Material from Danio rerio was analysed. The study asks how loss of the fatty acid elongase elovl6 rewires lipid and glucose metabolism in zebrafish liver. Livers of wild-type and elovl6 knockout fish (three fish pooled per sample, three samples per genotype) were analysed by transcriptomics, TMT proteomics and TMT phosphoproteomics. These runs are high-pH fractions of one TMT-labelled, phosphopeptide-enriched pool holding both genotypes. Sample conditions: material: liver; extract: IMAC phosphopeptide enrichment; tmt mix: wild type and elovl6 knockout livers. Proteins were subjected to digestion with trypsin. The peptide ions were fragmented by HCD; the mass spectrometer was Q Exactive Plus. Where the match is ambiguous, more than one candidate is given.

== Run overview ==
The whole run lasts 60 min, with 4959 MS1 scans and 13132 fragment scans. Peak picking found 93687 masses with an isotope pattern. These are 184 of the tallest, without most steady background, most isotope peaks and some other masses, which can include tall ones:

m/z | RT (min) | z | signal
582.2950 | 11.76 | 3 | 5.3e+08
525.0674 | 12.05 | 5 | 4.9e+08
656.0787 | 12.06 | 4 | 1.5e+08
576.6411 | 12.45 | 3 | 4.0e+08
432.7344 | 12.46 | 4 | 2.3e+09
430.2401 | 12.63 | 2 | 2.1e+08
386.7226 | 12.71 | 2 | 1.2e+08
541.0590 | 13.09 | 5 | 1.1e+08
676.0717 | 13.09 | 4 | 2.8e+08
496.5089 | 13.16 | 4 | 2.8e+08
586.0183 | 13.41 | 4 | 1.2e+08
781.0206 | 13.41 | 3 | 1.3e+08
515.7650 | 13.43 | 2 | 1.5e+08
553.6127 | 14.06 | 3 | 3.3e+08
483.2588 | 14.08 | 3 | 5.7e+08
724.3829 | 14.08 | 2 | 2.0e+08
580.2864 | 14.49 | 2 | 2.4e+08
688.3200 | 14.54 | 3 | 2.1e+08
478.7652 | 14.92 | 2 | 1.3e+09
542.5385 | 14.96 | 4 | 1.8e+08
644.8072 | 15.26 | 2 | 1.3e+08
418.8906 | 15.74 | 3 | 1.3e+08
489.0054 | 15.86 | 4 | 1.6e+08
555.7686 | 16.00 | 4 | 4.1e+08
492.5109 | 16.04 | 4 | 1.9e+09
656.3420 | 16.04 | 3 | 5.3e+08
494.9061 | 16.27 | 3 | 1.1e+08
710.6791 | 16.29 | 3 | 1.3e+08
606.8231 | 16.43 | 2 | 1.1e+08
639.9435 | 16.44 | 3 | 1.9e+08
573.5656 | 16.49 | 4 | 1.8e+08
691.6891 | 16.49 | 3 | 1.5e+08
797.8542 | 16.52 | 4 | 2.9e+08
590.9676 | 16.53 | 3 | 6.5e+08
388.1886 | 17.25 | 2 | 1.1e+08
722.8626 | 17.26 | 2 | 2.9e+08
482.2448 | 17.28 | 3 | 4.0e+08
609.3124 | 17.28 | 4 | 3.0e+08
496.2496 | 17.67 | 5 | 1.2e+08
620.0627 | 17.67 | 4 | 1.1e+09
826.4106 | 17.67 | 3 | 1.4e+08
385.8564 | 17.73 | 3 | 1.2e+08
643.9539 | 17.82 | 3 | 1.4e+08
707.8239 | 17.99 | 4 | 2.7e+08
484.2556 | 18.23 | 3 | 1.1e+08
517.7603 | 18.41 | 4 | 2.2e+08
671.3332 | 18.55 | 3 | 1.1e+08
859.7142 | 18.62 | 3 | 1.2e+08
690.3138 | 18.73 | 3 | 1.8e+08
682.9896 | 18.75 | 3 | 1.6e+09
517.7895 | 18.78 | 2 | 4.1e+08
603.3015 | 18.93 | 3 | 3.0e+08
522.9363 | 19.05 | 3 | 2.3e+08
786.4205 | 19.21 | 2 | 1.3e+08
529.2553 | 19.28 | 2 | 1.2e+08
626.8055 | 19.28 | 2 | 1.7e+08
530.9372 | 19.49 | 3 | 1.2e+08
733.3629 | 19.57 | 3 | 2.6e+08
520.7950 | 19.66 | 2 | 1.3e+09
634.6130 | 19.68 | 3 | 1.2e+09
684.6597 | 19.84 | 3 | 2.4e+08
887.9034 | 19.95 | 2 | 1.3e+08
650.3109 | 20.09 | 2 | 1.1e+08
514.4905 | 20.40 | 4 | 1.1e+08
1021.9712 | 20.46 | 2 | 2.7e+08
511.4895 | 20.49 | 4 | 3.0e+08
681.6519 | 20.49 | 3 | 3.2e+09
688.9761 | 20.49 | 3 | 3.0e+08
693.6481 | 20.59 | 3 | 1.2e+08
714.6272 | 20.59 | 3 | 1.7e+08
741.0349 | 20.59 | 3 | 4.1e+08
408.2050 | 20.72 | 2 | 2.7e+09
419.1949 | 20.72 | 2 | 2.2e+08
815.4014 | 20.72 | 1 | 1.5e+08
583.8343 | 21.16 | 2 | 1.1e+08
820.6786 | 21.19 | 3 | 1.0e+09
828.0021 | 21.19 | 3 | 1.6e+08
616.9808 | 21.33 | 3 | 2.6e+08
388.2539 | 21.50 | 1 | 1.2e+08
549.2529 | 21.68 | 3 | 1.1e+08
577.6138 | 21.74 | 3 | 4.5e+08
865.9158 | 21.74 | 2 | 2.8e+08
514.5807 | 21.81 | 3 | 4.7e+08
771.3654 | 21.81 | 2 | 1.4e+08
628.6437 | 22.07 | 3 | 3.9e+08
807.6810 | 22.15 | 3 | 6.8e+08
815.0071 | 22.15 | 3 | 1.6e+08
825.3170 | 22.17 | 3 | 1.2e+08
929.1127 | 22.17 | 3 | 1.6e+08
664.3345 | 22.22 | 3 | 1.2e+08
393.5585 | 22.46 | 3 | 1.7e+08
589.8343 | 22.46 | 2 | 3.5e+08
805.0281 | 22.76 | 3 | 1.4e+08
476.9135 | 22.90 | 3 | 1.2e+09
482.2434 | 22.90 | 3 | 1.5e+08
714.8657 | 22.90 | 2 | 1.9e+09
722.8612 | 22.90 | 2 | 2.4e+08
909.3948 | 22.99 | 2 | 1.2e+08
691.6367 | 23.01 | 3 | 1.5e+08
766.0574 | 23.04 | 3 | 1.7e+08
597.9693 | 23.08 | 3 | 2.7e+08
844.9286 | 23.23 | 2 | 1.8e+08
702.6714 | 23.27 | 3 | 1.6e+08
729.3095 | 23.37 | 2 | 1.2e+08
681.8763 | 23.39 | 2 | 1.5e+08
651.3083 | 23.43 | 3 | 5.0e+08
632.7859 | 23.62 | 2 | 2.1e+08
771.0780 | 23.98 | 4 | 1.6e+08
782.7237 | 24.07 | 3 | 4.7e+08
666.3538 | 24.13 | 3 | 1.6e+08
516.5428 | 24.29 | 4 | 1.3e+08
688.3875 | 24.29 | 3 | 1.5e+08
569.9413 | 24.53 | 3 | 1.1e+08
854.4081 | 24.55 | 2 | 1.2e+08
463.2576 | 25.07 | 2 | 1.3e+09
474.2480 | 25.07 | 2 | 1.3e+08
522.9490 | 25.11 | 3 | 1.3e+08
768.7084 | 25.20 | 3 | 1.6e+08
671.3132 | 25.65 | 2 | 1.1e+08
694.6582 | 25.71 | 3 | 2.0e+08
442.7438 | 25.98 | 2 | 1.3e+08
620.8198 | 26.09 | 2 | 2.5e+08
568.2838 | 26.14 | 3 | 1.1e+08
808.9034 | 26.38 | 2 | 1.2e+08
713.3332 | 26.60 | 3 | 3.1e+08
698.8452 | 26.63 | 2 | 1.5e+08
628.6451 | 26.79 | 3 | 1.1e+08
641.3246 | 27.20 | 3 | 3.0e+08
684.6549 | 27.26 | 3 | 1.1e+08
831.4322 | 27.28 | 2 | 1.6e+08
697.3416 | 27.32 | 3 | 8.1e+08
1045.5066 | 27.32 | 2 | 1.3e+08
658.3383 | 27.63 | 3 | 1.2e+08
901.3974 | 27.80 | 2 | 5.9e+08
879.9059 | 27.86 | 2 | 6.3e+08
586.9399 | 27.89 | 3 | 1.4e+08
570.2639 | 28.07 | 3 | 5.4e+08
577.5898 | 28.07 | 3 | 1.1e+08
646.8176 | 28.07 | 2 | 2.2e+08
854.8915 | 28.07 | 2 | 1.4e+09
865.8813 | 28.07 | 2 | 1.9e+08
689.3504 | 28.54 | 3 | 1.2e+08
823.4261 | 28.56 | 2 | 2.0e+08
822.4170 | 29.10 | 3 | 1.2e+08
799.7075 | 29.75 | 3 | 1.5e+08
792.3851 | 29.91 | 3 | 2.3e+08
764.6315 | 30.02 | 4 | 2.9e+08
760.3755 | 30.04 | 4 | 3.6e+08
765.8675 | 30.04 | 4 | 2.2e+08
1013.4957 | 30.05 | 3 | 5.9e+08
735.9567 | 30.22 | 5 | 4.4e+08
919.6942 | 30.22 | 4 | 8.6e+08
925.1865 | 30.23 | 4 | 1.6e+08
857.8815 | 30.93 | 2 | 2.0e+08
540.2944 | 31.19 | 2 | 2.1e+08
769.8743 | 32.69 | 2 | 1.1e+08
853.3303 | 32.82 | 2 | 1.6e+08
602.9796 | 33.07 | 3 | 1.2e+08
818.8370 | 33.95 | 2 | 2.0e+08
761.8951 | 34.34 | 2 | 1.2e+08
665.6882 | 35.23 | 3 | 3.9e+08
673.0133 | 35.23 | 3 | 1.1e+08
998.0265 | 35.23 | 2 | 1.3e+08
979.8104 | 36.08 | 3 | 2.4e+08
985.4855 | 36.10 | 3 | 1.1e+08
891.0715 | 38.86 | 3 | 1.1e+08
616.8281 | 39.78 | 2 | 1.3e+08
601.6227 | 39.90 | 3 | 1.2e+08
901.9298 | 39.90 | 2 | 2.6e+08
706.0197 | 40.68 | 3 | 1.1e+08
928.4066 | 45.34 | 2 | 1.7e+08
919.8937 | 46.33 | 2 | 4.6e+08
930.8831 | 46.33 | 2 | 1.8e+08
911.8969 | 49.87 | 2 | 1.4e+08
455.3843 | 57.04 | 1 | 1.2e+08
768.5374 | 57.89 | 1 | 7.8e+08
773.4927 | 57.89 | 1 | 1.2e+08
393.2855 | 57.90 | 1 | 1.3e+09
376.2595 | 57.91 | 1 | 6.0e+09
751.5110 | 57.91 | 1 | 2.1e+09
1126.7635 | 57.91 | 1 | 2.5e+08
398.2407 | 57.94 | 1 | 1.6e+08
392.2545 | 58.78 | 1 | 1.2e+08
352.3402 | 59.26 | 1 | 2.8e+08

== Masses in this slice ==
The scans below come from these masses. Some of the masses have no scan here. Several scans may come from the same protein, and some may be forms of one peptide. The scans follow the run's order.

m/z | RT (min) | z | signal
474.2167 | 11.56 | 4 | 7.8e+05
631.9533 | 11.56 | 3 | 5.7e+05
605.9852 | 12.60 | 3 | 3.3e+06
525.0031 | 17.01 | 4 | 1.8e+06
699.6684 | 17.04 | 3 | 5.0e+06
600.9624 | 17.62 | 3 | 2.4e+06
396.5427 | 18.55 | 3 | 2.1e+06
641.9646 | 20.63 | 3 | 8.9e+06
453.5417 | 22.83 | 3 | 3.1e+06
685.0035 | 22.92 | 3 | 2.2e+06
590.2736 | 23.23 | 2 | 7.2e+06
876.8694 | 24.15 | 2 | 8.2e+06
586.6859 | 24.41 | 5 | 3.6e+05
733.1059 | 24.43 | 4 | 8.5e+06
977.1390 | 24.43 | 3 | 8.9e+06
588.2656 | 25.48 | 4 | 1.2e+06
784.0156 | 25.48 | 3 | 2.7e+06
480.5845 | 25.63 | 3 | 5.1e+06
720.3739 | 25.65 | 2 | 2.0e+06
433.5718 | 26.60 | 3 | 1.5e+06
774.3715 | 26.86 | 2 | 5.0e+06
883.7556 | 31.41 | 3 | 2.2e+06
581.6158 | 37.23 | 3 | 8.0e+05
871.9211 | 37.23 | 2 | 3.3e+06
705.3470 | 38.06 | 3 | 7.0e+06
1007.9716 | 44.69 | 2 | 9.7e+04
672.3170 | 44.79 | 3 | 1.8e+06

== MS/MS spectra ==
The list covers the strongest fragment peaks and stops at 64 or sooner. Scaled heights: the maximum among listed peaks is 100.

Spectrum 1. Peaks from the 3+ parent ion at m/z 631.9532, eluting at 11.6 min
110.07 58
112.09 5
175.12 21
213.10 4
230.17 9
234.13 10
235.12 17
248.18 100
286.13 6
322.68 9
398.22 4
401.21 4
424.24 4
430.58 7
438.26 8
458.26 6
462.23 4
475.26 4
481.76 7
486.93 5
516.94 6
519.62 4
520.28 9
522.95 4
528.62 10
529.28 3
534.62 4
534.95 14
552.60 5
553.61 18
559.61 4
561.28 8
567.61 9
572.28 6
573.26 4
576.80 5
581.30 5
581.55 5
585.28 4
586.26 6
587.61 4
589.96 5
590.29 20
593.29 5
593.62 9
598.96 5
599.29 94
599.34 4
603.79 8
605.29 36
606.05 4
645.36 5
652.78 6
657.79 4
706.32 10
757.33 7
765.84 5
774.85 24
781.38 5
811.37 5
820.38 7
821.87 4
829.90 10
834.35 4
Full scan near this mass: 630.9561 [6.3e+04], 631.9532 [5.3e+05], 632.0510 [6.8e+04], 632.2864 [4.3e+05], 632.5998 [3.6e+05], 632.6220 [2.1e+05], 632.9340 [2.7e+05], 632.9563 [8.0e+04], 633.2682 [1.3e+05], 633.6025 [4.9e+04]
Top candidate: [TMT6plex]-HPSWRS[Phospho]EDQGTER (0.65); [TMT6plex]-HPS[Phospho]WRSEDQGTER (0.25)
Source protein: Eukaryotic translation initiation factor 4B (eif4ba, A0A0R4IMF6)
Fragment assignments for the leading candidate:
110.07,imm(H)
112.09,imm(R-NH3)
175.12,y1
230.17,whole tag
462.23,y4
481.76,b6-H3PO4++
572.28,y5-H2O
573.26,y5-NH3
586.26,b7-H2O++
590.29,y5
599.29,prec-H3PO4+++
603.79,b8-H3PO4++
652.78,b8++
811.37,b12-H3PO4++
834.35,y7

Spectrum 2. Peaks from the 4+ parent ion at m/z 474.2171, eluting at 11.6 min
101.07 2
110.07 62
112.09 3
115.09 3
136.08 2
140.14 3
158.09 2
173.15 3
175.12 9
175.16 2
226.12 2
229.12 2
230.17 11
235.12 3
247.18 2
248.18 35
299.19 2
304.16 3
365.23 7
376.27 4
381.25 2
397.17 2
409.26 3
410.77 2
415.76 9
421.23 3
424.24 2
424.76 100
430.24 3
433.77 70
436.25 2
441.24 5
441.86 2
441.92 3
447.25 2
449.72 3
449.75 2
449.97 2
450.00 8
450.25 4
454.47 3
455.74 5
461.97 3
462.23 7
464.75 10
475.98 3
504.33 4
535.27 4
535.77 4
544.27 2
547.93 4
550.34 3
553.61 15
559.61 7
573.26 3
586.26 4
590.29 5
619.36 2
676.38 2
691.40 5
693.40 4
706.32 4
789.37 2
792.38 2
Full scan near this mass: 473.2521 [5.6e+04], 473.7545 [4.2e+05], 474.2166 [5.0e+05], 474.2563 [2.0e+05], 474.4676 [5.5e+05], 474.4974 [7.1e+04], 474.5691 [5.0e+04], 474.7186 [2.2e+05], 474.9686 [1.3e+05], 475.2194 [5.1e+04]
Top candidate: [TMT6plex]-HPSWRS[Phospho]EDQGTER (0.80); [TMT6plex]-HPS[Phospho]WRSEDQGTER (0.10)
Source protein: Eukaryotic translation initiation factor 4B (eif4ba, A0A0R4IMF6)
Fragment assignments for the leading candidate:
101.07,imm(Q)
110.07,imm(H)
112.09,imm(R-NH3)
158.09,y1-NH3
175.12,y1
230.17,whole tag
304.16,y2
447.25,b5++
449.72,prec-H3PO4++++
449.97,prec-H3PO4++++ isotope
462.23,y4
573.26,y5-NH3
586.26,b7-H2O++
590.29,y5

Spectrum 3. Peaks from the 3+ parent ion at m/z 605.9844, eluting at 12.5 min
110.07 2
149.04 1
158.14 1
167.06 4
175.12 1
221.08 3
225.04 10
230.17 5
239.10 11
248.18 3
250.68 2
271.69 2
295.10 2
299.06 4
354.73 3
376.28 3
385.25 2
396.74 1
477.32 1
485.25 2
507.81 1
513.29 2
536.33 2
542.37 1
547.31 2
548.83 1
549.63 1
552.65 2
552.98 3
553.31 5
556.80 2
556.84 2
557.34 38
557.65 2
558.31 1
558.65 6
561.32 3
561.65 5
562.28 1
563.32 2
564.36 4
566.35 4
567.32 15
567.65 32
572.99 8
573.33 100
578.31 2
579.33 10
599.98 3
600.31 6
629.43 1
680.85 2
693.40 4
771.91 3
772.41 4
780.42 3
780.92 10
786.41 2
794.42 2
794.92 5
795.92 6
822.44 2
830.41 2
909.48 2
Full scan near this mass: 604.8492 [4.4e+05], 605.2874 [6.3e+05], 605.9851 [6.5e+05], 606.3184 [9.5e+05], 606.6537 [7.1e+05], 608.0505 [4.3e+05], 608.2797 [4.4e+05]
Top candidate: [TMT6plex]-RRPS[Phospho]TSEESTK[TMT6plex] (0.95)
Source protein: WASH complex subunit 2 isoform X6 (washc2c, A0A8M9PU38)
Fragment assignments:
230.17,whole tag
271.69,b2++
354.73,b4-H3PO4++
376.28,y1
477.32,y2
513.29,b7-H3PO4++
542.37,b2
562.28,b7++
564.36,y3
573.33,prec-H3PO4+++
599.98,prec-H2O+++
600.31,prec-NH3+++
693.40,y4
822.44,y5
909.48,y6

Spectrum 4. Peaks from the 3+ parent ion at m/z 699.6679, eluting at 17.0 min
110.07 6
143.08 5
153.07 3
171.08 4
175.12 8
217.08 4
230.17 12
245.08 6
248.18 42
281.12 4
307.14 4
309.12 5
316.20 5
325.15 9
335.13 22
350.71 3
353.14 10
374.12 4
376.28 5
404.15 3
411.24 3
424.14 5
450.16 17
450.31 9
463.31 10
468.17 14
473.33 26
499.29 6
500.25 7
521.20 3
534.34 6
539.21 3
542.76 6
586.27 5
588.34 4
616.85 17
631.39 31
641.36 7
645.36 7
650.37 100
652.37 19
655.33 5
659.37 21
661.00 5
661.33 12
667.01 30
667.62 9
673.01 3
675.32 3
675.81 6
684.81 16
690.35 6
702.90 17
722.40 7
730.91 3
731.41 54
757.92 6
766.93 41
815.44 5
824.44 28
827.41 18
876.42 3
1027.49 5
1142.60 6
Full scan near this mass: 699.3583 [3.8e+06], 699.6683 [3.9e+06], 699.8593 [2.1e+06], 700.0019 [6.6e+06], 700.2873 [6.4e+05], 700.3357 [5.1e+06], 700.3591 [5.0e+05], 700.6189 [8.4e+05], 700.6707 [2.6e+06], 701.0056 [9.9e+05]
Top candidate: [TMT6plex]-DEELSSHGSQS[Phospho]PASK[TMT6plex] (0.99)
Source protein: Eukaryotic translation initiation factor 4B (eif4ba, A0A0R4IMF6)
Fragment assignments:
110.07,imm(H)
230.17,whole tag
316.20,y4++
350.71,y5-H3PO4++
376.28,y1
463.31,y2
534.34,y3
542.76,b8++
586.27,b9++
631.39,y4
667.01,prec-H3PO4+++
684.81,b11-H3PO4++
1027.49,b7

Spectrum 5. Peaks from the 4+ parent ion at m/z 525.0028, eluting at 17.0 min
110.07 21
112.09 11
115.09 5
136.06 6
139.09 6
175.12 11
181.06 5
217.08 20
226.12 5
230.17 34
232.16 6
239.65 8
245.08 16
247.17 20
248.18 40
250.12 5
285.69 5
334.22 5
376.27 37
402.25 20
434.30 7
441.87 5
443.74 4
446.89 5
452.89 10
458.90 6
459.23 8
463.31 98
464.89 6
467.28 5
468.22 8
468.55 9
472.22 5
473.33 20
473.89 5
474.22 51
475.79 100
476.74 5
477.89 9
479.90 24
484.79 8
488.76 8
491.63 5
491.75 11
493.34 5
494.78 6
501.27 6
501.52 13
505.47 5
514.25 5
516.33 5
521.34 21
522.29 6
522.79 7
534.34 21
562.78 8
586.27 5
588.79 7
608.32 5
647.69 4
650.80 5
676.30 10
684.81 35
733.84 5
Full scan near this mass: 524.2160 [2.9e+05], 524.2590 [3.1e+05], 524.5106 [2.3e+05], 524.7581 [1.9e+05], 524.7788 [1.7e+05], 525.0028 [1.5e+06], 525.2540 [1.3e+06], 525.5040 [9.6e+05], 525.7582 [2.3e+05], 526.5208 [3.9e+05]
The same neutral mass as scan 4, in a different charge state and at about the same time. Recurring here: scan 4's b9++, y1, y2 and y3.
Top candidate: [TMT6plex]-DEELSSHGSQS[Phospho]PASK[TMT6plex] (0.80); anything else (0.20)
Source protein: Eukaryotic translation initiation factor 4B (eif4ba, A0A0R4IMF6), if the peptide is right
Fragment assignments:
110.07,imm(H)
230.17,whole tag
232.16,y2++
376.27,y1
463.31,y2
514.25,b7++
516.33,y3-H2O
534.34,y3
586.27,b9++
684.81,b11-H3PO4++

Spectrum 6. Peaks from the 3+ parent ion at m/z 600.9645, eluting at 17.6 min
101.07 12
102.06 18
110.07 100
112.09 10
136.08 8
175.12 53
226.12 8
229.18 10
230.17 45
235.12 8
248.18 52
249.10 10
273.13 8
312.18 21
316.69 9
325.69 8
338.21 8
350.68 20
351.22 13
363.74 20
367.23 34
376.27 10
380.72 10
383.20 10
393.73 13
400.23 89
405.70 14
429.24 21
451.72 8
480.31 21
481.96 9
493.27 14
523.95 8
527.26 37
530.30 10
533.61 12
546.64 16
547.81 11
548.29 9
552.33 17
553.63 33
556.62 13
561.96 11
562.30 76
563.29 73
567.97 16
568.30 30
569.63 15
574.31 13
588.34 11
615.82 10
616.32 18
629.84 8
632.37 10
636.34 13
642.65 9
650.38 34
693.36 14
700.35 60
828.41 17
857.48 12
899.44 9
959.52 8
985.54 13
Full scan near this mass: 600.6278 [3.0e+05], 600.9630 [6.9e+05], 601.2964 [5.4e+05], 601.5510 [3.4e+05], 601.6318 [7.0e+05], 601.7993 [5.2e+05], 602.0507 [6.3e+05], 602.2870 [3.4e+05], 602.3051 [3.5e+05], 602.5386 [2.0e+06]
Top candidate: [TMT6plex]-HLTS[Phospho]PGAQHYPQR (0.75); [TMT6plex]-HLT[Phospho]SPGAQHYPQR (0.25)
Source protein: Histone-lysine N-methyltransferase SETD5 isoform X1 (setd5, A0A8M9QFY2)
Fragment assignments for the leading candidate:
101.07,imm(Q)
110.07,imm(H)
112.09,imm(R-NH3)
136.08,imm(Y)
175.12,y1
226.12,PQ internal
230.17,whole tag
325.69,b4-H3PO4++
350.68,y5++
367.23,b1
383.20,y3-NH3
400.23,y3
451.72,b6++
480.31,b2
527.26,y9++
563.29,y4
568.30,prec-H3PO4+++
650.38,b4-H3PO4
700.35,y5
828.41,y6
899.44,y7

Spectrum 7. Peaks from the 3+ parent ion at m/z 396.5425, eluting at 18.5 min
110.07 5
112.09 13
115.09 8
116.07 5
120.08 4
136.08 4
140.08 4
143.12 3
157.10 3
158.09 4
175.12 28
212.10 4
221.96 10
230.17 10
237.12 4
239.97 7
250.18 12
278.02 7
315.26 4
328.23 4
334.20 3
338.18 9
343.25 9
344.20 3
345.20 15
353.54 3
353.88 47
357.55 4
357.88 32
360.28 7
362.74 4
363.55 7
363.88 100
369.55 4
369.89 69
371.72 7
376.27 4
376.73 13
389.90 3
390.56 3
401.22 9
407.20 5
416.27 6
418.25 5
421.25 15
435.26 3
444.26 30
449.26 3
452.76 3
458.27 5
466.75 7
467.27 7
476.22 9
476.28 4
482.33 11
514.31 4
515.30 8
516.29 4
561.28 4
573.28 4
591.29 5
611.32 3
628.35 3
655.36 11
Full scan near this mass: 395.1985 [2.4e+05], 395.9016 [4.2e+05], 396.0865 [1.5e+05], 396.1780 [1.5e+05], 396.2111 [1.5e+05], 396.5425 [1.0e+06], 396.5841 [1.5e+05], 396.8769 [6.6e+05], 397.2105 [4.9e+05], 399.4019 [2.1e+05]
Top candidate: not identified

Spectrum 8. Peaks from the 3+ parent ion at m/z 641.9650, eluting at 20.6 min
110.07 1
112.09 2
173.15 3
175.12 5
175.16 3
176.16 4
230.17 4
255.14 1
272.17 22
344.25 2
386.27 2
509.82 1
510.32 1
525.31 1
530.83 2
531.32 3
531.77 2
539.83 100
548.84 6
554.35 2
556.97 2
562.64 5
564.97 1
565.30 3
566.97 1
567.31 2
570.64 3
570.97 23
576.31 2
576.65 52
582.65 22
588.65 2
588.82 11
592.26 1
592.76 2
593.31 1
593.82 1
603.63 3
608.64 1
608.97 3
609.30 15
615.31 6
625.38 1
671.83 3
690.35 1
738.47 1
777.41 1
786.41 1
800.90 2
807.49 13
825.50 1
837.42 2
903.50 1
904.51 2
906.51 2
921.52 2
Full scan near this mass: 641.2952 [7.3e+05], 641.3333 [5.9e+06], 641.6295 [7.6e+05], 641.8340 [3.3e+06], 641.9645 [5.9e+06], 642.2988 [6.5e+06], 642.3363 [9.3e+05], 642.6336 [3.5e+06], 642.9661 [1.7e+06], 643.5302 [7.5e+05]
Top candidate: [TMT6plex]-RPNS[Phospho]S[Phospho]RFSLSNNR (0.55); anything else (0.45)
Source protein: Serine/threonine protein phosphatase 2A regulatory subunit (ppp2r5cb, A4QP33), if the peptide is right
Fragment assignments:
112.09,imm(R-NH3)
175.12,y1
230.17,whole tag
386.27,b1
531.77,y9-H3PO4++
609.30,prec-H3PO4+++
690.35,y6
837.42,y7

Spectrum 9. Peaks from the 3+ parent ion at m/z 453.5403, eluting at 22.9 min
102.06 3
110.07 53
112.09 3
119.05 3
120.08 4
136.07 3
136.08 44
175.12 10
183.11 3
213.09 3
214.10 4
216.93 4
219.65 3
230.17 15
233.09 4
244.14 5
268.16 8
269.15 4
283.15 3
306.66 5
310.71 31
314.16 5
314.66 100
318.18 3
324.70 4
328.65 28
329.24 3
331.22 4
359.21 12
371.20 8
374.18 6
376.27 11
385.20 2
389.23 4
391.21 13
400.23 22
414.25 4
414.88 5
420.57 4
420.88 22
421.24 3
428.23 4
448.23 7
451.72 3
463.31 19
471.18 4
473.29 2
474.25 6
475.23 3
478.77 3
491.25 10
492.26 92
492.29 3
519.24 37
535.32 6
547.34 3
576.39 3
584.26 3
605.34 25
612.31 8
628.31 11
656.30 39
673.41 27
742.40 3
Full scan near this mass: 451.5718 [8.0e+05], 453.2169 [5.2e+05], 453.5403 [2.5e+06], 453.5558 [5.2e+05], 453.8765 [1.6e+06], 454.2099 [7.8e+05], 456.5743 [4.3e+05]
Top candidate: [TMT6plex]-EC[Carbamidomethyl]HITFS[Phospho]R (0.75); anything else (0.25)
Source protein: KICSTOR complex protein SZT2 isoform X1 (szt2, A0AC58JT36), if the peptide is right
Fragment assignments:
102.06,imm(E)
110.07,imm(H)
112.09,imm(R-NH3)
120.08,imm(F)
175.12,y1
230.17,whole tag
244.14,y2-H3PO4
328.65,b3++
331.22,a1
359.21,b1
385.20,b4++
391.21,y3-H3PO4
420.88,prec-H3PO4+++
451.72,y7-H3PO4++
471.18,y3-H2O
491.25,a2
492.26,y4-H3PO4
519.24,b2
605.34,y5-H3PO4
628.31,a3
656.30,b3
742.40,y6-H3PO4

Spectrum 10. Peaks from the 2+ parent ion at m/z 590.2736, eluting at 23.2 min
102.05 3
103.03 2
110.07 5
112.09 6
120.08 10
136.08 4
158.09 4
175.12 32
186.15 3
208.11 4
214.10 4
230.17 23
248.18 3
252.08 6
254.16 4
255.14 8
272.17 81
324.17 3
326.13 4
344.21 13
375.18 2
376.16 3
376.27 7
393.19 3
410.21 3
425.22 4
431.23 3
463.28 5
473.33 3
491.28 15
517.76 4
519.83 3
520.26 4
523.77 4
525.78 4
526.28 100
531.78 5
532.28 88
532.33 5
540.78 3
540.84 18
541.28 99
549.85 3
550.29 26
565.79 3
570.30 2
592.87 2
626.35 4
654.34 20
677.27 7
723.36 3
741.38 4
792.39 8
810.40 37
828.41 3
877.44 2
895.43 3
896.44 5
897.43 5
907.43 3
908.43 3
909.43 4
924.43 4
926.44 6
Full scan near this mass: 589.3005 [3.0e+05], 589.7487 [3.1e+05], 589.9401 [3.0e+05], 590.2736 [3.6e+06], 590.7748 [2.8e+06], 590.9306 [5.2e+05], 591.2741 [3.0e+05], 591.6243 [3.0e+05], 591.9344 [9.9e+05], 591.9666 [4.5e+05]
Top candidate: [TMT6plex]-NFYSS[Phospho]PR (0.99)
Source protein: Uncharacterized protein LOC393330 (zgc:64002, F1QUL7)
Fragment assignments:
112.09,imm(R-NH3)
120.08,imm(F)
136.08,imm(Y)
158.09,y1-NH3
175.12,y1
230.17,whole tag
254.16,y2-H2O
255.14,y2-NH3
272.17,y2
344.21,b1
463.28,a2
491.28,b2
541.28,prec-H3PO4++
626.35,a3
654.34,b3
723.36,b4-H2O
741.38,b4
810.40,b5-H3PO4

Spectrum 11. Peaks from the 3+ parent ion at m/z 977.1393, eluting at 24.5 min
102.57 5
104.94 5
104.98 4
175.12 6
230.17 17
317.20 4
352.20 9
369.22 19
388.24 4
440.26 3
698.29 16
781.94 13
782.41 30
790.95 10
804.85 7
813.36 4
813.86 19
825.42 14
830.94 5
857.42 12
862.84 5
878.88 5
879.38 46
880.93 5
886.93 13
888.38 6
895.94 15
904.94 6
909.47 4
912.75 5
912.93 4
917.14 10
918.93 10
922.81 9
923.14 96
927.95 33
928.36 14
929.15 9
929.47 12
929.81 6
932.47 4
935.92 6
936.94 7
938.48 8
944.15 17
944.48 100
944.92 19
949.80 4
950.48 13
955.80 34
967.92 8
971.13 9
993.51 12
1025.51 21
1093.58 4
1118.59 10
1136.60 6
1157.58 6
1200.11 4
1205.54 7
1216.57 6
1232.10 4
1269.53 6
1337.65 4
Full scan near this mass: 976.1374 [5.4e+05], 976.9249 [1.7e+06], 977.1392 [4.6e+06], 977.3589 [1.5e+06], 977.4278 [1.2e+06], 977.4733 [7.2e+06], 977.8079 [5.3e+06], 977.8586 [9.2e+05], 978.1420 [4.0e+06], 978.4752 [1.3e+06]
Top candidate: [TMT6plex]-SAM[Oxidation]SAGSTESDSK[TMT6plex]PAVS[Phospho]PSSAAPPR (0.90)
Source protein: Eukaryotic translation initiation factor 4B (eif4ba, A0A0R4IMF6)
Fragment assignments:
175.12,y1
230.17,whole tag
317.20,b1
352.20,y3-NH3
369.22,y3
388.24,b2
440.26,y4
781.94,y14-H3PO4++
782.41,y8
830.94,y14++
857.42,b13++
932.47,b15-H2O++
944.48,prec-H3PO4+++
955.80,prec-CH4SO+++
971.13,prec-H2O+++
1025.51,b17-H3PO4++
1118.59,y12-H3PO4
1205.54,b11-CH4SO
1216.57,y12
1232.10,b22-H3PO4++
1269.53,b11

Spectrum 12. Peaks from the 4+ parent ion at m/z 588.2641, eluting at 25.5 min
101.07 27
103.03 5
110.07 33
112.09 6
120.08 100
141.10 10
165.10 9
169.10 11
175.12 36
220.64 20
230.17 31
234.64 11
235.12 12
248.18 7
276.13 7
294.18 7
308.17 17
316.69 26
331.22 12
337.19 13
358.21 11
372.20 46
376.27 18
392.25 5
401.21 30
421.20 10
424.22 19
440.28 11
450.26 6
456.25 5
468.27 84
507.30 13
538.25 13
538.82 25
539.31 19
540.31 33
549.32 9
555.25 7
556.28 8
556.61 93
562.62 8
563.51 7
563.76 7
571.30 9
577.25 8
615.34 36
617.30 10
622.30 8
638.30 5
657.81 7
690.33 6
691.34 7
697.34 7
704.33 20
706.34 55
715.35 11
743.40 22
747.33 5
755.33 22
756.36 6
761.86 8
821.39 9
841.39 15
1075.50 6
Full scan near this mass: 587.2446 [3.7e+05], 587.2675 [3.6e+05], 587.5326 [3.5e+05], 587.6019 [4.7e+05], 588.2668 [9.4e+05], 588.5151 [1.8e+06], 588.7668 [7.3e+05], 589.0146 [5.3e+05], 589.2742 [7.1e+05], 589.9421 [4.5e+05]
Top candidate: [TMT6plex]-THFQPAVS[Phospho]PHHSFS[Phospho]PER (0.90); [TMT6plex]-THFQPAVS[Phospho]PHHS[Phospho]FSPER (0.10)
Source protein: Histone-lysine N-methyltransferase SETD5 isoform X1 (setd5, A0A8M9QFY2)
Fragment assignments for the leading candidate:
101.07,imm(Q)
110.07,imm(H)
112.09,imm(R-NH3)
120.08,imm(F)
141.10,PA-CO internal
169.10,PA internal
175.12,y1
230.17,whole tag
234.64,b2++
235.12,PH internal
276.13,FQ internal
308.17,b3++
331.22,b1
372.20,b4++
401.21,y3
421.20,y7-H3PO4++
440.28,a2
450.26,b2-H2O
456.25,b6++
468.27,b2
538.25,y9-H3PO4++
615.34,b3
617.30,y5-H3PO4
697.34,b10-H2O++
704.33,y6-H3PO4
706.34,b10++
743.40,b4
755.33,y13-H3PO4++
841.39,y7-H3PO4
1075.50,y9-H3PO4

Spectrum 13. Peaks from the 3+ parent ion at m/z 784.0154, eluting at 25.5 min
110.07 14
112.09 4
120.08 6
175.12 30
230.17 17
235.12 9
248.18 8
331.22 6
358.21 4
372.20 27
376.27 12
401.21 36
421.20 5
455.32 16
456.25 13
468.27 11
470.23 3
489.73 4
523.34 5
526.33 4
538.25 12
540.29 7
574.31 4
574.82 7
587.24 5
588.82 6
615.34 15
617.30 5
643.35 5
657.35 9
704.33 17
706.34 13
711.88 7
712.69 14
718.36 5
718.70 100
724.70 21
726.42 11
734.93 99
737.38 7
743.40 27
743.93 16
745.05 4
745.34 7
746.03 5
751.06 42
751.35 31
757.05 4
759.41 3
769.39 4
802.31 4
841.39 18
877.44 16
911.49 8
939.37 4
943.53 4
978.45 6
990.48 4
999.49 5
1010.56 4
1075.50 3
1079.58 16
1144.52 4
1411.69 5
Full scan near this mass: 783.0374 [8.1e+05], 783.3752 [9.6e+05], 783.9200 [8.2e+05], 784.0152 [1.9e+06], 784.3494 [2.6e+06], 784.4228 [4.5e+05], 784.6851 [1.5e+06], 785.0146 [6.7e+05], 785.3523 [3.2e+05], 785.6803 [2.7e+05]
Same neutral mass as scan 12, in a different charge state and at about the same time. Recurring here: scan 12's b2, b3, b4, b4++, b6++, b10++, y1 and y3.
Top candidate: [TMT6plex]-THFQPAVS[Phospho]PHHSFS[Phospho]PER (0.99)
Source protein: Histone-lysine N-methyltransferase SETD5 isoform X1 (setd5, A0A8M9QFY2)
Fragment assignments:
110.07,imm(H)
112.09,imm(R-NH3)
120.08,imm(F)
175.12,y1
230.17,whole tag
235.12,PH internal
331.22,b1
372.20,b4++
401.21,y3
421.20,y7-H3PO4++
456.25,b6++
468.27,b2
470.23,y4-H3PO4
489.73,y8-H3PO4++
538.25,y9-H3PO4++
540.29,b8-H3PO4++
587.24,y9++
588.82,b9-H3PO4++
615.34,b3
617.30,y5-H3PO4
657.35,b10-H3PO4++
704.33,y6-H3PO4
706.34,b10++
743.40,b4
751.35,prec-H3PO4+++
769.39,b12-H3PO4++
802.31,y6
841.39,y7-H3PO4
911.49,b6
939.37,y7
978.45,y8-H3PO4
1010.56,b7
1075.50,y9-H3PO4
1079.58,b8-H3PO4

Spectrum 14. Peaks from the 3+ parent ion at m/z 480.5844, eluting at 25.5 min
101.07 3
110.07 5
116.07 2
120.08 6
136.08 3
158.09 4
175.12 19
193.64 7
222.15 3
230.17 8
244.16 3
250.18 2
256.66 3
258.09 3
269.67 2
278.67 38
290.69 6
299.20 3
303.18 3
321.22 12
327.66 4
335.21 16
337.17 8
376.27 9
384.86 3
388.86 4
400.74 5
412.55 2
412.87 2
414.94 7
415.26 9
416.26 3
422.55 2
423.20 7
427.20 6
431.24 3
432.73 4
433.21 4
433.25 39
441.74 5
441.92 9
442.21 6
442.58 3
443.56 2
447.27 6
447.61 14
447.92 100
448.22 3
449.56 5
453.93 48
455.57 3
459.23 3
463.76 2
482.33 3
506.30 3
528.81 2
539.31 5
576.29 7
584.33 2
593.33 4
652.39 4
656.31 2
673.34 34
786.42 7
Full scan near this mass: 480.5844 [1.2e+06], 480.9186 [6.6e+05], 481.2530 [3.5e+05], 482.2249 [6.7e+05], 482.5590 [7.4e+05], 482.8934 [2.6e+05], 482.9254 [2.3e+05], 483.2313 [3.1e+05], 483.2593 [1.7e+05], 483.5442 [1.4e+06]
Top candidate: [TMT6plex]-RTS[Phospho]LPC[Carbamidomethyl]LQR (0.95)
Source protein: Phosphodiesterase (pde3a, A0A8M3B8Q1)
Fragment assignments:
101.07,imm(Q)
158.09,y1-NH3
175.12,y1
193.64,b1++
244.16,b2++
258.09,PC[Carbamidomethyl] internal
278.67,b3-H3PO4++
303.18,y2
327.66,b3++
335.21,b4-H3PO4++
337.17,y5++
416.26,y3
432.73,b5++
447.92,prec-H3PO4+++
463.76,b6-H3PO4++
576.29,y4
584.33,b8-H3PO4++
656.31,y5-NH3
673.34,y5
786.42,y6

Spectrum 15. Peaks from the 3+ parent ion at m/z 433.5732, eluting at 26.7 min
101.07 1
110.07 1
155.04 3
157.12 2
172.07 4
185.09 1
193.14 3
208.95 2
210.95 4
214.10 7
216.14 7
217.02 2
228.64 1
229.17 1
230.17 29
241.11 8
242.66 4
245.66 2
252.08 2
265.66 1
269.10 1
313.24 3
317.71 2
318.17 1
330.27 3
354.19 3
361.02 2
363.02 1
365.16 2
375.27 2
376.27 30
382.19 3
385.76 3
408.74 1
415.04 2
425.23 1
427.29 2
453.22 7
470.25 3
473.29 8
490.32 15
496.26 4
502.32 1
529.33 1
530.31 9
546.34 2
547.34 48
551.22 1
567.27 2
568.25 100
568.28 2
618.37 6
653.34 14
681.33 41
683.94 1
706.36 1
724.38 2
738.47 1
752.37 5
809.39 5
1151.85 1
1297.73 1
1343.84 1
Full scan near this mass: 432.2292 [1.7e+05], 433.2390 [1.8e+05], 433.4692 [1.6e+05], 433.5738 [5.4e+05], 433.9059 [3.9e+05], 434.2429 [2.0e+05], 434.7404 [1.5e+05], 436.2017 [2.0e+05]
Top candidate: not identified

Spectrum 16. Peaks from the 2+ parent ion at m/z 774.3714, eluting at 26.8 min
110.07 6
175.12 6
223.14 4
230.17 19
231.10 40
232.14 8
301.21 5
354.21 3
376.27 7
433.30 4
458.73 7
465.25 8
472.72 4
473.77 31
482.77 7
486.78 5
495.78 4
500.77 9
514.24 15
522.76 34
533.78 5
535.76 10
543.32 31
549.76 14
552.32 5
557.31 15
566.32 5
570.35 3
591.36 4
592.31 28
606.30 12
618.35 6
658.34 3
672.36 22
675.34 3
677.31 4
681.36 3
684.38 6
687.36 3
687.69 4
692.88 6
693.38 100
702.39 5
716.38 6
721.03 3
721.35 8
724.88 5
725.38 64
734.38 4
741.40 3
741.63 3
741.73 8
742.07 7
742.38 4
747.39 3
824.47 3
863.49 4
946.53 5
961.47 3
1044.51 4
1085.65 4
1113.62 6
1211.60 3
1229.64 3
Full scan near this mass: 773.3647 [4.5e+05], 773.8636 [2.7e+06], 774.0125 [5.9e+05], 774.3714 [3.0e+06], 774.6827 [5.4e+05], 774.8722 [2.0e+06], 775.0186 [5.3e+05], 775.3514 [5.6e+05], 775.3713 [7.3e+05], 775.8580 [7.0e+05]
Top candidate: [TMT6plex]-AAM[Oxidation]LS[Phospho]SLSTEGR (0.50); [TMT6plex]-AAM[Oxidation]LSS[Phospho]LSTEGR (0.25); [TMT6plex]-AAM[Oxidation]LSSLS[Phospho]TEGR (0.10); [TMT6plex]-AAM[Oxidation]LSSLST[Phospho]EGR (0.05)
Source protein: KICSTOR complex protein SZT2 isoform X1 (szt2, A0AC58JT36)
Fragment assignments for the leading candidate:
175.12,y1
230.17,whole tag
232.14,y2
301.21,b1
725.38,prec-H3PO4++

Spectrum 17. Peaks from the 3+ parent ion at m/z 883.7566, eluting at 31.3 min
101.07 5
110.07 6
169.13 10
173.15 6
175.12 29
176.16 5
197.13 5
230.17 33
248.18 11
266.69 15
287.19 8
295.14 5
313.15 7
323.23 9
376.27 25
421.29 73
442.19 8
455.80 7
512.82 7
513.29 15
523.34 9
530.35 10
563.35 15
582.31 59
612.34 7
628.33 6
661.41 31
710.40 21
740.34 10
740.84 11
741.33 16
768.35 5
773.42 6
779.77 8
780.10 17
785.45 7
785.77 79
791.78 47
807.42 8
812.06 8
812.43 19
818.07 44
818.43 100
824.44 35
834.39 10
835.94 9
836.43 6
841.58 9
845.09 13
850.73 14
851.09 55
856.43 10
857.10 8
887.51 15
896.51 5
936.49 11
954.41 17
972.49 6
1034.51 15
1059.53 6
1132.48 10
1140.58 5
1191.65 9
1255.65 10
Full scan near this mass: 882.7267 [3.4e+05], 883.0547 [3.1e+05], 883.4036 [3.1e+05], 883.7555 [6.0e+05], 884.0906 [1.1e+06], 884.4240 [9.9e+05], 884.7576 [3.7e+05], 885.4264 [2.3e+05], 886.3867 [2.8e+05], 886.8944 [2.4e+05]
Top candidate: [TMT6plex]-GPES[Phospho]PQTGS[Phospho]PVTNS[Phospho]PVLK[TMT6plex]R (0.95)
Source protein: Myosin light chain kinase, smooth muscle isoform X1 (mylk5, F1QPV1)
Fragment assignments:
101.07,imm(Q)
175.12,y1
230.17,whole tag
266.69,y2++
287.19,b1
323.23,y3++
421.29,y5++
455.80,y6-H3PO4++
513.29,b3
563.35,y8-H3PO4++
582.31,b4-H3PO4
612.34,y8++
661.41,y10-H3PO4++
710.40,y10++
773.42,y12-H3PO4++
807.42,b6-H3PO4
841.58,y5
851.09,prec-H3PO4+++
936.49,y15-H3PO4++
1132.48,b9-H3PO4

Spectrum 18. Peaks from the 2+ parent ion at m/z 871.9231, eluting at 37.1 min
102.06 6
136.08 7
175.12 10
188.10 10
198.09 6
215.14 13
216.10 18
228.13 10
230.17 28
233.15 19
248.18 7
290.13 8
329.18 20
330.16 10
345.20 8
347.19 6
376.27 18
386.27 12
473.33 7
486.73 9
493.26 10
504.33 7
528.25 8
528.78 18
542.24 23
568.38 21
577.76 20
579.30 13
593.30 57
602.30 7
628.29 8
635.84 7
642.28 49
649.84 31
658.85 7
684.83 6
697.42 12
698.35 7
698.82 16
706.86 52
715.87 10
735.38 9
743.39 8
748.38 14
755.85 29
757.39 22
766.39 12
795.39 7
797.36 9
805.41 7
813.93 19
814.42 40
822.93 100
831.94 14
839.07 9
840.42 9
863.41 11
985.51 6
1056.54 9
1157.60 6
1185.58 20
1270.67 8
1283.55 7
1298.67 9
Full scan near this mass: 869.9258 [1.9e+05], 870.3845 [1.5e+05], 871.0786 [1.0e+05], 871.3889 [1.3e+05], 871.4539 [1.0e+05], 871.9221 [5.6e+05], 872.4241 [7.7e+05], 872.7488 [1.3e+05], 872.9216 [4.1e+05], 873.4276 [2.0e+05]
Top candidate: [TMT6plex]-RLS[Phospho]EC[Carbamidomethyl]QAELNTL (0.99)
Source protein: Histone-lysine N-methyltransferase SMYD3 isoform X1 (smyd3, A0AC58HNI9)
Fragment assignments:
102.06,imm(E)
188.10,NT-CO internal
198.09,NT-H2O internal
215.14,y2-H2O
216.10,NT internal
228.13,LN internal
230.17,whole tag
233.15,y2
329.18,y3-H2O
330.16,y3-NH3
347.19,y3
386.27,b1
493.26,b6-H3PO4++
528.78,b7-H3PO4++
542.24,b6++
568.38,b3-H3PO4
577.76,b7++
593.30,b8-H3PO4++
642.28,b8++
649.84,b9-H3PO4++
697.42,b4-H3PO4
698.82,b9++
706.86,b10-H3PO4++
755.85,b10++
757.39,b11-H3PO4++
795.39,b4
797.36,b11-H2O++
822.93,prec-H3PO4++
863.41,prec-NH3++
985.51,b6-H3PO4
1056.54,b7-H3PO4
1185.58,b8-H3PO4
1283.55,b8
1298.67,b9-H3PO4

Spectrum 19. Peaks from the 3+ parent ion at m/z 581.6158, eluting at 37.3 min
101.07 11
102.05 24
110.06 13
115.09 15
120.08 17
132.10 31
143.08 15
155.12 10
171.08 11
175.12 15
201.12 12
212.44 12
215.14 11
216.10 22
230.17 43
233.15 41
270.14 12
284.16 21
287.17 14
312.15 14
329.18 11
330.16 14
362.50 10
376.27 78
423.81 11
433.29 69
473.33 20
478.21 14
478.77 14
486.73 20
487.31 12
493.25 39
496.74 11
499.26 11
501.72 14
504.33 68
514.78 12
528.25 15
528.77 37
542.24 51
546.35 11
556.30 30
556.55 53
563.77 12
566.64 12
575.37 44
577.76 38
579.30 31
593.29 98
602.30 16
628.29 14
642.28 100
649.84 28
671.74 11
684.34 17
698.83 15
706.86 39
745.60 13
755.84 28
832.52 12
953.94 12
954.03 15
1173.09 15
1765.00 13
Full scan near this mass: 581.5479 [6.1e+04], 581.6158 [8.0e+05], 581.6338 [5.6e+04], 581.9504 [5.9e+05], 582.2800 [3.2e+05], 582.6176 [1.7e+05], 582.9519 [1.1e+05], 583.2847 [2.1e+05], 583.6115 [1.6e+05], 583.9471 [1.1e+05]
Same neutral mass as scan 18, at another charge and at about the same time. The peaks in common include scan 18's b6++, b7++, b8++, b9++, b10++ and y2.
Top candidate: [TMT6plex]-RLS[Phospho]EC[Carbamidomethyl]QAELNTL (0.99)
Source protein: Histone-lysine N-methyltransferase SMYD3 isoform X1 (smyd3, A0AC58HNI9)
Fragment assignments:
101.07,imm(Q)
102.05,imm(E)
132.10,y1
215.14,y2-H2O
230.17,whole tag
233.15,y2
329.18,y3-H2O
330.16,y3-NH3
478.21,b5++
493.25,b6-H3PO4++
528.77,b7-H3PO4++
542.24,b6++
577.76,b7++
593.29,b8-H3PO4++
642.28,b8++
649.84,b9-H3PO4++
698.83,b9++
706.86,b10-H3PO4++
755.84,b10++

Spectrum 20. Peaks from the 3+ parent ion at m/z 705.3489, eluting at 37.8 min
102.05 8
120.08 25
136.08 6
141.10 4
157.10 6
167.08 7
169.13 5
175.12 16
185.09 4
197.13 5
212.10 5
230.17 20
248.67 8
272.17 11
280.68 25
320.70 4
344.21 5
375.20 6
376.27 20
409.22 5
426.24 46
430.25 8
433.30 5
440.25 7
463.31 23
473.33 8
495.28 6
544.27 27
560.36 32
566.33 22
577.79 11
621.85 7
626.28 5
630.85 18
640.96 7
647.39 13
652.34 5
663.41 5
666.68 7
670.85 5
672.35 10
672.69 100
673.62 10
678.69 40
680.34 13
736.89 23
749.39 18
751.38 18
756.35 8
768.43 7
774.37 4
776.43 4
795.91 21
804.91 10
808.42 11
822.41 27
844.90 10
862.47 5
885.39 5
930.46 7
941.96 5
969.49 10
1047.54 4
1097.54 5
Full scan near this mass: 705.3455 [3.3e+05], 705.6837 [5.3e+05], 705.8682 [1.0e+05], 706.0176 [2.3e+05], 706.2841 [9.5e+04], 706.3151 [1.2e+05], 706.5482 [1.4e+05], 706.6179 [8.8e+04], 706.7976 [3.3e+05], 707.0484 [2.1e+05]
Top candidate: [TMT6plex]-NMS[Phospho]PDEIRIPPEPPGR (0.99)
Source protein: SAP30-binding protein (sap30bp, F1QJR8)
Fragment assignments:
102.05,imm(E)
175.12,y1
230.17,whole tag
344.21,b1
375.20,y7++
409.22,y4-NH3
426.24,y4
544.27,b3-H3PO4
566.33,y10++
577.79,b8-H3PO4++
621.85,y11-H2O++
630.85,y11++
652.34,y6
672.69,prec-H3PO4+++
736.89,y13++
749.39,y7
756.35,b5-H3PO4
795.91,b12-H3PO4++
844.90,b12++
862.47,y8
885.39,b6-H3PO4

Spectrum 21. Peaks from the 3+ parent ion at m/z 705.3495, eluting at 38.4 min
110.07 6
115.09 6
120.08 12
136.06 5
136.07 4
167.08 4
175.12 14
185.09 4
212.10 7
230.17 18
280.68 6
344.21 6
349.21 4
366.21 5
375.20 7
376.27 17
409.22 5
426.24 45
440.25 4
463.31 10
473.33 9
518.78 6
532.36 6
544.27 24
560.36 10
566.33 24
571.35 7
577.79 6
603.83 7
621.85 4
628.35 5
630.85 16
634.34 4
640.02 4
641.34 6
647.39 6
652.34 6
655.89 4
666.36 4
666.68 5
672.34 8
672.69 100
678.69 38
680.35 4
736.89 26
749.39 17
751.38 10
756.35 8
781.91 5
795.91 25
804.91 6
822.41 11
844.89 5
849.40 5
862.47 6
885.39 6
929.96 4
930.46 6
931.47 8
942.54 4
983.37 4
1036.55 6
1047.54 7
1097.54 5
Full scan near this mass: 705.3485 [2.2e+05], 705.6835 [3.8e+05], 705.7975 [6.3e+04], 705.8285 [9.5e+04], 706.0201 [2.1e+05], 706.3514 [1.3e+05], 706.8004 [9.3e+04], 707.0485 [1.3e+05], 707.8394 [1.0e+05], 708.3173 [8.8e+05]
Same precursor as scan 20. Recurring here: that scan's y4, y6, y7, y7++, y8, y10++, y11++ and y13++.
Top candidate: [TMT6plex]-NMS[Phospho]PDEIRIPPEPPGR (0.99)
Source protein: SAP30-binding protein (sap30bp, F1QJR8)
Fragment assignments:
175.12,y1
230.17,whole tag
344.21,b1
375.20,y7++
409.22,y4-NH3
426.24,y4
544.27,b3-H3PO4
566.33,y10++
577.79,b8-H3PO4++
621.85,y11-H2O++
630.85,y11++
652.34,y6
672.69,prec-H3PO4+++
736.89,y13++
749.39,y7
756.35,b5-H3PO4
795.91,b12-H3PO4++
844.89,b12++
862.47,y8
885.39,b6-H3PO4
983.37,b6

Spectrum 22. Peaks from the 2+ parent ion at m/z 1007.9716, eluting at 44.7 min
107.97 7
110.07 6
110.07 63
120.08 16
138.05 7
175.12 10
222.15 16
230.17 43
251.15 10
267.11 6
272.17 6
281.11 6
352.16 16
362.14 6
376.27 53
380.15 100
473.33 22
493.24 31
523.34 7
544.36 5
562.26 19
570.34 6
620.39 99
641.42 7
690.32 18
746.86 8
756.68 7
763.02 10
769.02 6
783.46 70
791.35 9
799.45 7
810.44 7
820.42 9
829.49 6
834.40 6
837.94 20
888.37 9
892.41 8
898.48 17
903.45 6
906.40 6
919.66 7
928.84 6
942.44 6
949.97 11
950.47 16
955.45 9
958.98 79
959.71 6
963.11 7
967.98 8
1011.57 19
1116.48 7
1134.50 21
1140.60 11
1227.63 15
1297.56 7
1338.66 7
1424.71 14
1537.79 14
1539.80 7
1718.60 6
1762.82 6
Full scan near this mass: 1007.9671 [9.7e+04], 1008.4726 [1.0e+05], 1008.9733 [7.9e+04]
Top candidate: [Acetyl]-AEHLS[Phospho]QSELDYPFK[TMT6plex] (0.95)
Source protein: Acetylserotonin O-methyltransferase (asmt2, A3KNM1)
Fragment assignments:
110.07,imm(H)
120.08,imm(F)
230.17,whole tag
251.15,HL internal
267.11,EH internal
352.16,a3
362.14,b3-H2O
376.27,y1
380.15,b3
493.24,b4
523.34,y2
562.26,b5-H3PO4
620.39,y3
690.32,b6-H3PO4
783.46,y4
837.94,y12-H3PO4++
898.48,y5
906.40,b8-H3PO4
942.44,y13-H2O++
958.98,prec-H3PO4++
1011.57,y6
1134.50,b10-H3PO4
1140.60,y7
1227.63,y8
1297.56,b11-H3PO4
1338.66,y9-NH3
1424.71,y10-H3PO4
1537.79,y11-H3PO4

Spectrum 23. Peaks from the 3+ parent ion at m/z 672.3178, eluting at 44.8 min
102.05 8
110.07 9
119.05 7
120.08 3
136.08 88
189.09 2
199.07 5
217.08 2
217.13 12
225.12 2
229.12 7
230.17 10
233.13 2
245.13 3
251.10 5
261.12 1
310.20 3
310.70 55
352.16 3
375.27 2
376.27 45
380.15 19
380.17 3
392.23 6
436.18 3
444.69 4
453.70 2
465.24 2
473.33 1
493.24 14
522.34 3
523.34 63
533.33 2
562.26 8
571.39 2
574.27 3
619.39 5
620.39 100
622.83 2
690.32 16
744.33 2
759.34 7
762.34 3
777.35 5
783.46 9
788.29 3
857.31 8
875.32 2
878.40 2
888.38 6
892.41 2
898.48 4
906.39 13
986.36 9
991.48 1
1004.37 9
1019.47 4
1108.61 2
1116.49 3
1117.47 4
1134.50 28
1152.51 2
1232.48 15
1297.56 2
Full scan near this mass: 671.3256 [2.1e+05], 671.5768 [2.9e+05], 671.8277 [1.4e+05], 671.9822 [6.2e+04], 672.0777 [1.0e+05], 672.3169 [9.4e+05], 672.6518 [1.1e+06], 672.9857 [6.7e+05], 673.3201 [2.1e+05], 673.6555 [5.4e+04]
The same neutral mass as scan 22, in a different charge state and at about the same time. Recurring here: scan 22's b3, b4, y1, y2, y3, y4 and y5.
Top candidate: [Acetyl]-AEHLS[Phospho]QSELDYPFK[TMT6plex] (0.99)
Source protein: Acetylserotonin O-methyltransferase (asmt2, A3KNM1)
Fragment assignments:
102.05,imm(E)
110.07,imm(H)
120.08,imm(F)
136.08,imm(Y)
189.09,SE-CO internal
199.07,SE-H2O internal
217.08,SE internal
217.13,PF-CO internal
229.12,LD internal
230.17,whole tag
233.13,YP-CO internal
245.13,PF internal
261.12,YP internal
310.70,y3++
352.16,a3
376.27,y1
380.15,b3
392.23,y4++
453.70,b8-H3PO4++
465.24,a4
493.24,b4
523.34,y2
562.26,b5-H3PO4
620.39,y3
690.32,b6-H3PO4
777.35,b7-H3PO4
783.46,y4
788.29,b6
857.31,b7-H2O
875.32,b7
898.48,y5
906.39,b8-H3PO4
986.36,b8-H2O
1004.37,b8
1019.47,b9-H3PO4
1134.50,b10-H3PO4
1232.48,b10
1297.56,b11-H3PO4

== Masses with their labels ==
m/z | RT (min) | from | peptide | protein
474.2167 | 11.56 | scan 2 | [TMT6plex]-HPSWRS[Phospho]EDQGTER (site uncertain) | eif4ba
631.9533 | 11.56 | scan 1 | [TMT6plex]-HPSWRS[Phospho]EDQGTER (site uncertain) | eif4ba
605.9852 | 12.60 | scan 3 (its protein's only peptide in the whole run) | [TMT6plex]-RRPS[Phospho]TSEESTK[TMT6plex] | washc2c (rests on one peptide)
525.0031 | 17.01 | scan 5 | [TMT6plex]-DEELSSHGSQS[Phospho]PASK[TMT6plex] (uncertain) | eif4ba, if the peptide is right
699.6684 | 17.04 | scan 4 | [TMT6plex]-DEELSSHGSQS[Phospho]PASK[TMT6plex] | eif4ba
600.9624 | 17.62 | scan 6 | [TMT6plex]-HLTS[Phospho]PGAQHYPQR (site uncertain) | setd5
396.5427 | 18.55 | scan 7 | unassigned | -
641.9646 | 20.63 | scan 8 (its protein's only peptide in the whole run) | [TMT6plex]-RPNS[Phospho]S[Phospho]RFSLSNNR (uncertain) | ppp2r5cb, if the peptide is right (rests on one peptide)
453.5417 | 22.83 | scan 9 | [TMT6plex]-EC[Carbamidomethyl]HITFS[Phospho]R (uncertain) | szt2, if the peptide is right
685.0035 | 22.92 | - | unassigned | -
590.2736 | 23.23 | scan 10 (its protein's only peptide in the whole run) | [TMT6plex]-NFYSS[Phospho]PR | Uncharacterized protein LOC393330 (F1QUL7) (rests on one peptide)
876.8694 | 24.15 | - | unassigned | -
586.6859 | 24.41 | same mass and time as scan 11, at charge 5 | [TMT6plex]-SAM[Oxidation]SAGSTESDSK[TMT6plex]PAVS[Phospho]PSSAAPPR | eif4ba
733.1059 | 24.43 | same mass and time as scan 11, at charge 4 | [TMT6plex]-SAM[Oxidation]SAGSTESDSK[TMT6plex]PAVS[Phospho]PSSAAPPR | eif4ba
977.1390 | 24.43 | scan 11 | [TMT6plex]-SAM[Oxidation]SAGSTESDSK[TMT6plex]PAVS[Phospho]PSSAAPPR | eif4ba
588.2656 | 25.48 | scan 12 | [TMT6plex]-THFQPAVS[Phospho]PHHSFS[Phospho]PER (site uncertain) | setd5
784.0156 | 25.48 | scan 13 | [TMT6plex]-THFQPAVS[Phospho]PHHSFS[Phospho]PER | setd5
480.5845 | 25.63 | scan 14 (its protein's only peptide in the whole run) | [TMT6plex]-RTS[Phospho]LPC[Carbamidomethyl]LQR | pde3a (rests on one peptide)
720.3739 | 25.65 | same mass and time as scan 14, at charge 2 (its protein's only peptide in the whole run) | [TMT6plex]-RTS[Phospho]LPC[Carbamidomethyl]LQR | pde3a (rests on one peptide)
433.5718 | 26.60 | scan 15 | unassigned | -
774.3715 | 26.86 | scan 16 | [TMT6plex]-AAM[Oxidation]LS[Phospho]SLSTEGR (site uncertain) | szt2
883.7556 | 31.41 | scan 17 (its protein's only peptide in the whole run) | [TMT6plex]-GPES[Phospho]PQTGS[Phospho]PVTNS[Phospho]PVLK[TMT6plex]R | mylk5 (rests on one peptide)
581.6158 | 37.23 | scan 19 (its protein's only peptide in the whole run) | [TMT6plex]-RLS[Phospho]EC[Carbamidomethyl]QAELNTL | smyd3 (rests on one peptide)
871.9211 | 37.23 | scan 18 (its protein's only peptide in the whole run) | [TMT6plex]-RLS[Phospho]EC[Carbamidomethyl]QAELNTL | smyd3 (rests on one peptide)
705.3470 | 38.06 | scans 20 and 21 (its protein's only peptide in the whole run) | [TMT6plex]-NMS[Phospho]PDEIRIPPEPPGR | sap30bp (rests on one peptide)
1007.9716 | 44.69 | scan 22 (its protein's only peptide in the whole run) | [Acetyl]-AEHLS[Phospho]QSELDYPFK[TMT6plex] | asmt2 (rests on one peptide)
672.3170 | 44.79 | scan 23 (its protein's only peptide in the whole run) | [Acetyl]-AEHLS[Phospho]QSELDYPFK[TMT6plex] | asmt2 (rests on one peptide)

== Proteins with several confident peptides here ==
- Scans 1, 2, 4 and 11: 3 peptides of Eukaryotic translation initiation factor 4B (eif4ba, A0A0R4IMF6). These scans cover residues 401-413, 449-463 and 486-510 of its 616 residues. Scan 5 may belong here too.
- Scans 6, 12 and 13: 2 peptides of Histone-lysine N-methyltransferase SETD5 isoform X1 (setd5, A0A8M9QFY2). These scans cover residues 1209-1225 and 1476-1488 of its 1502 residues.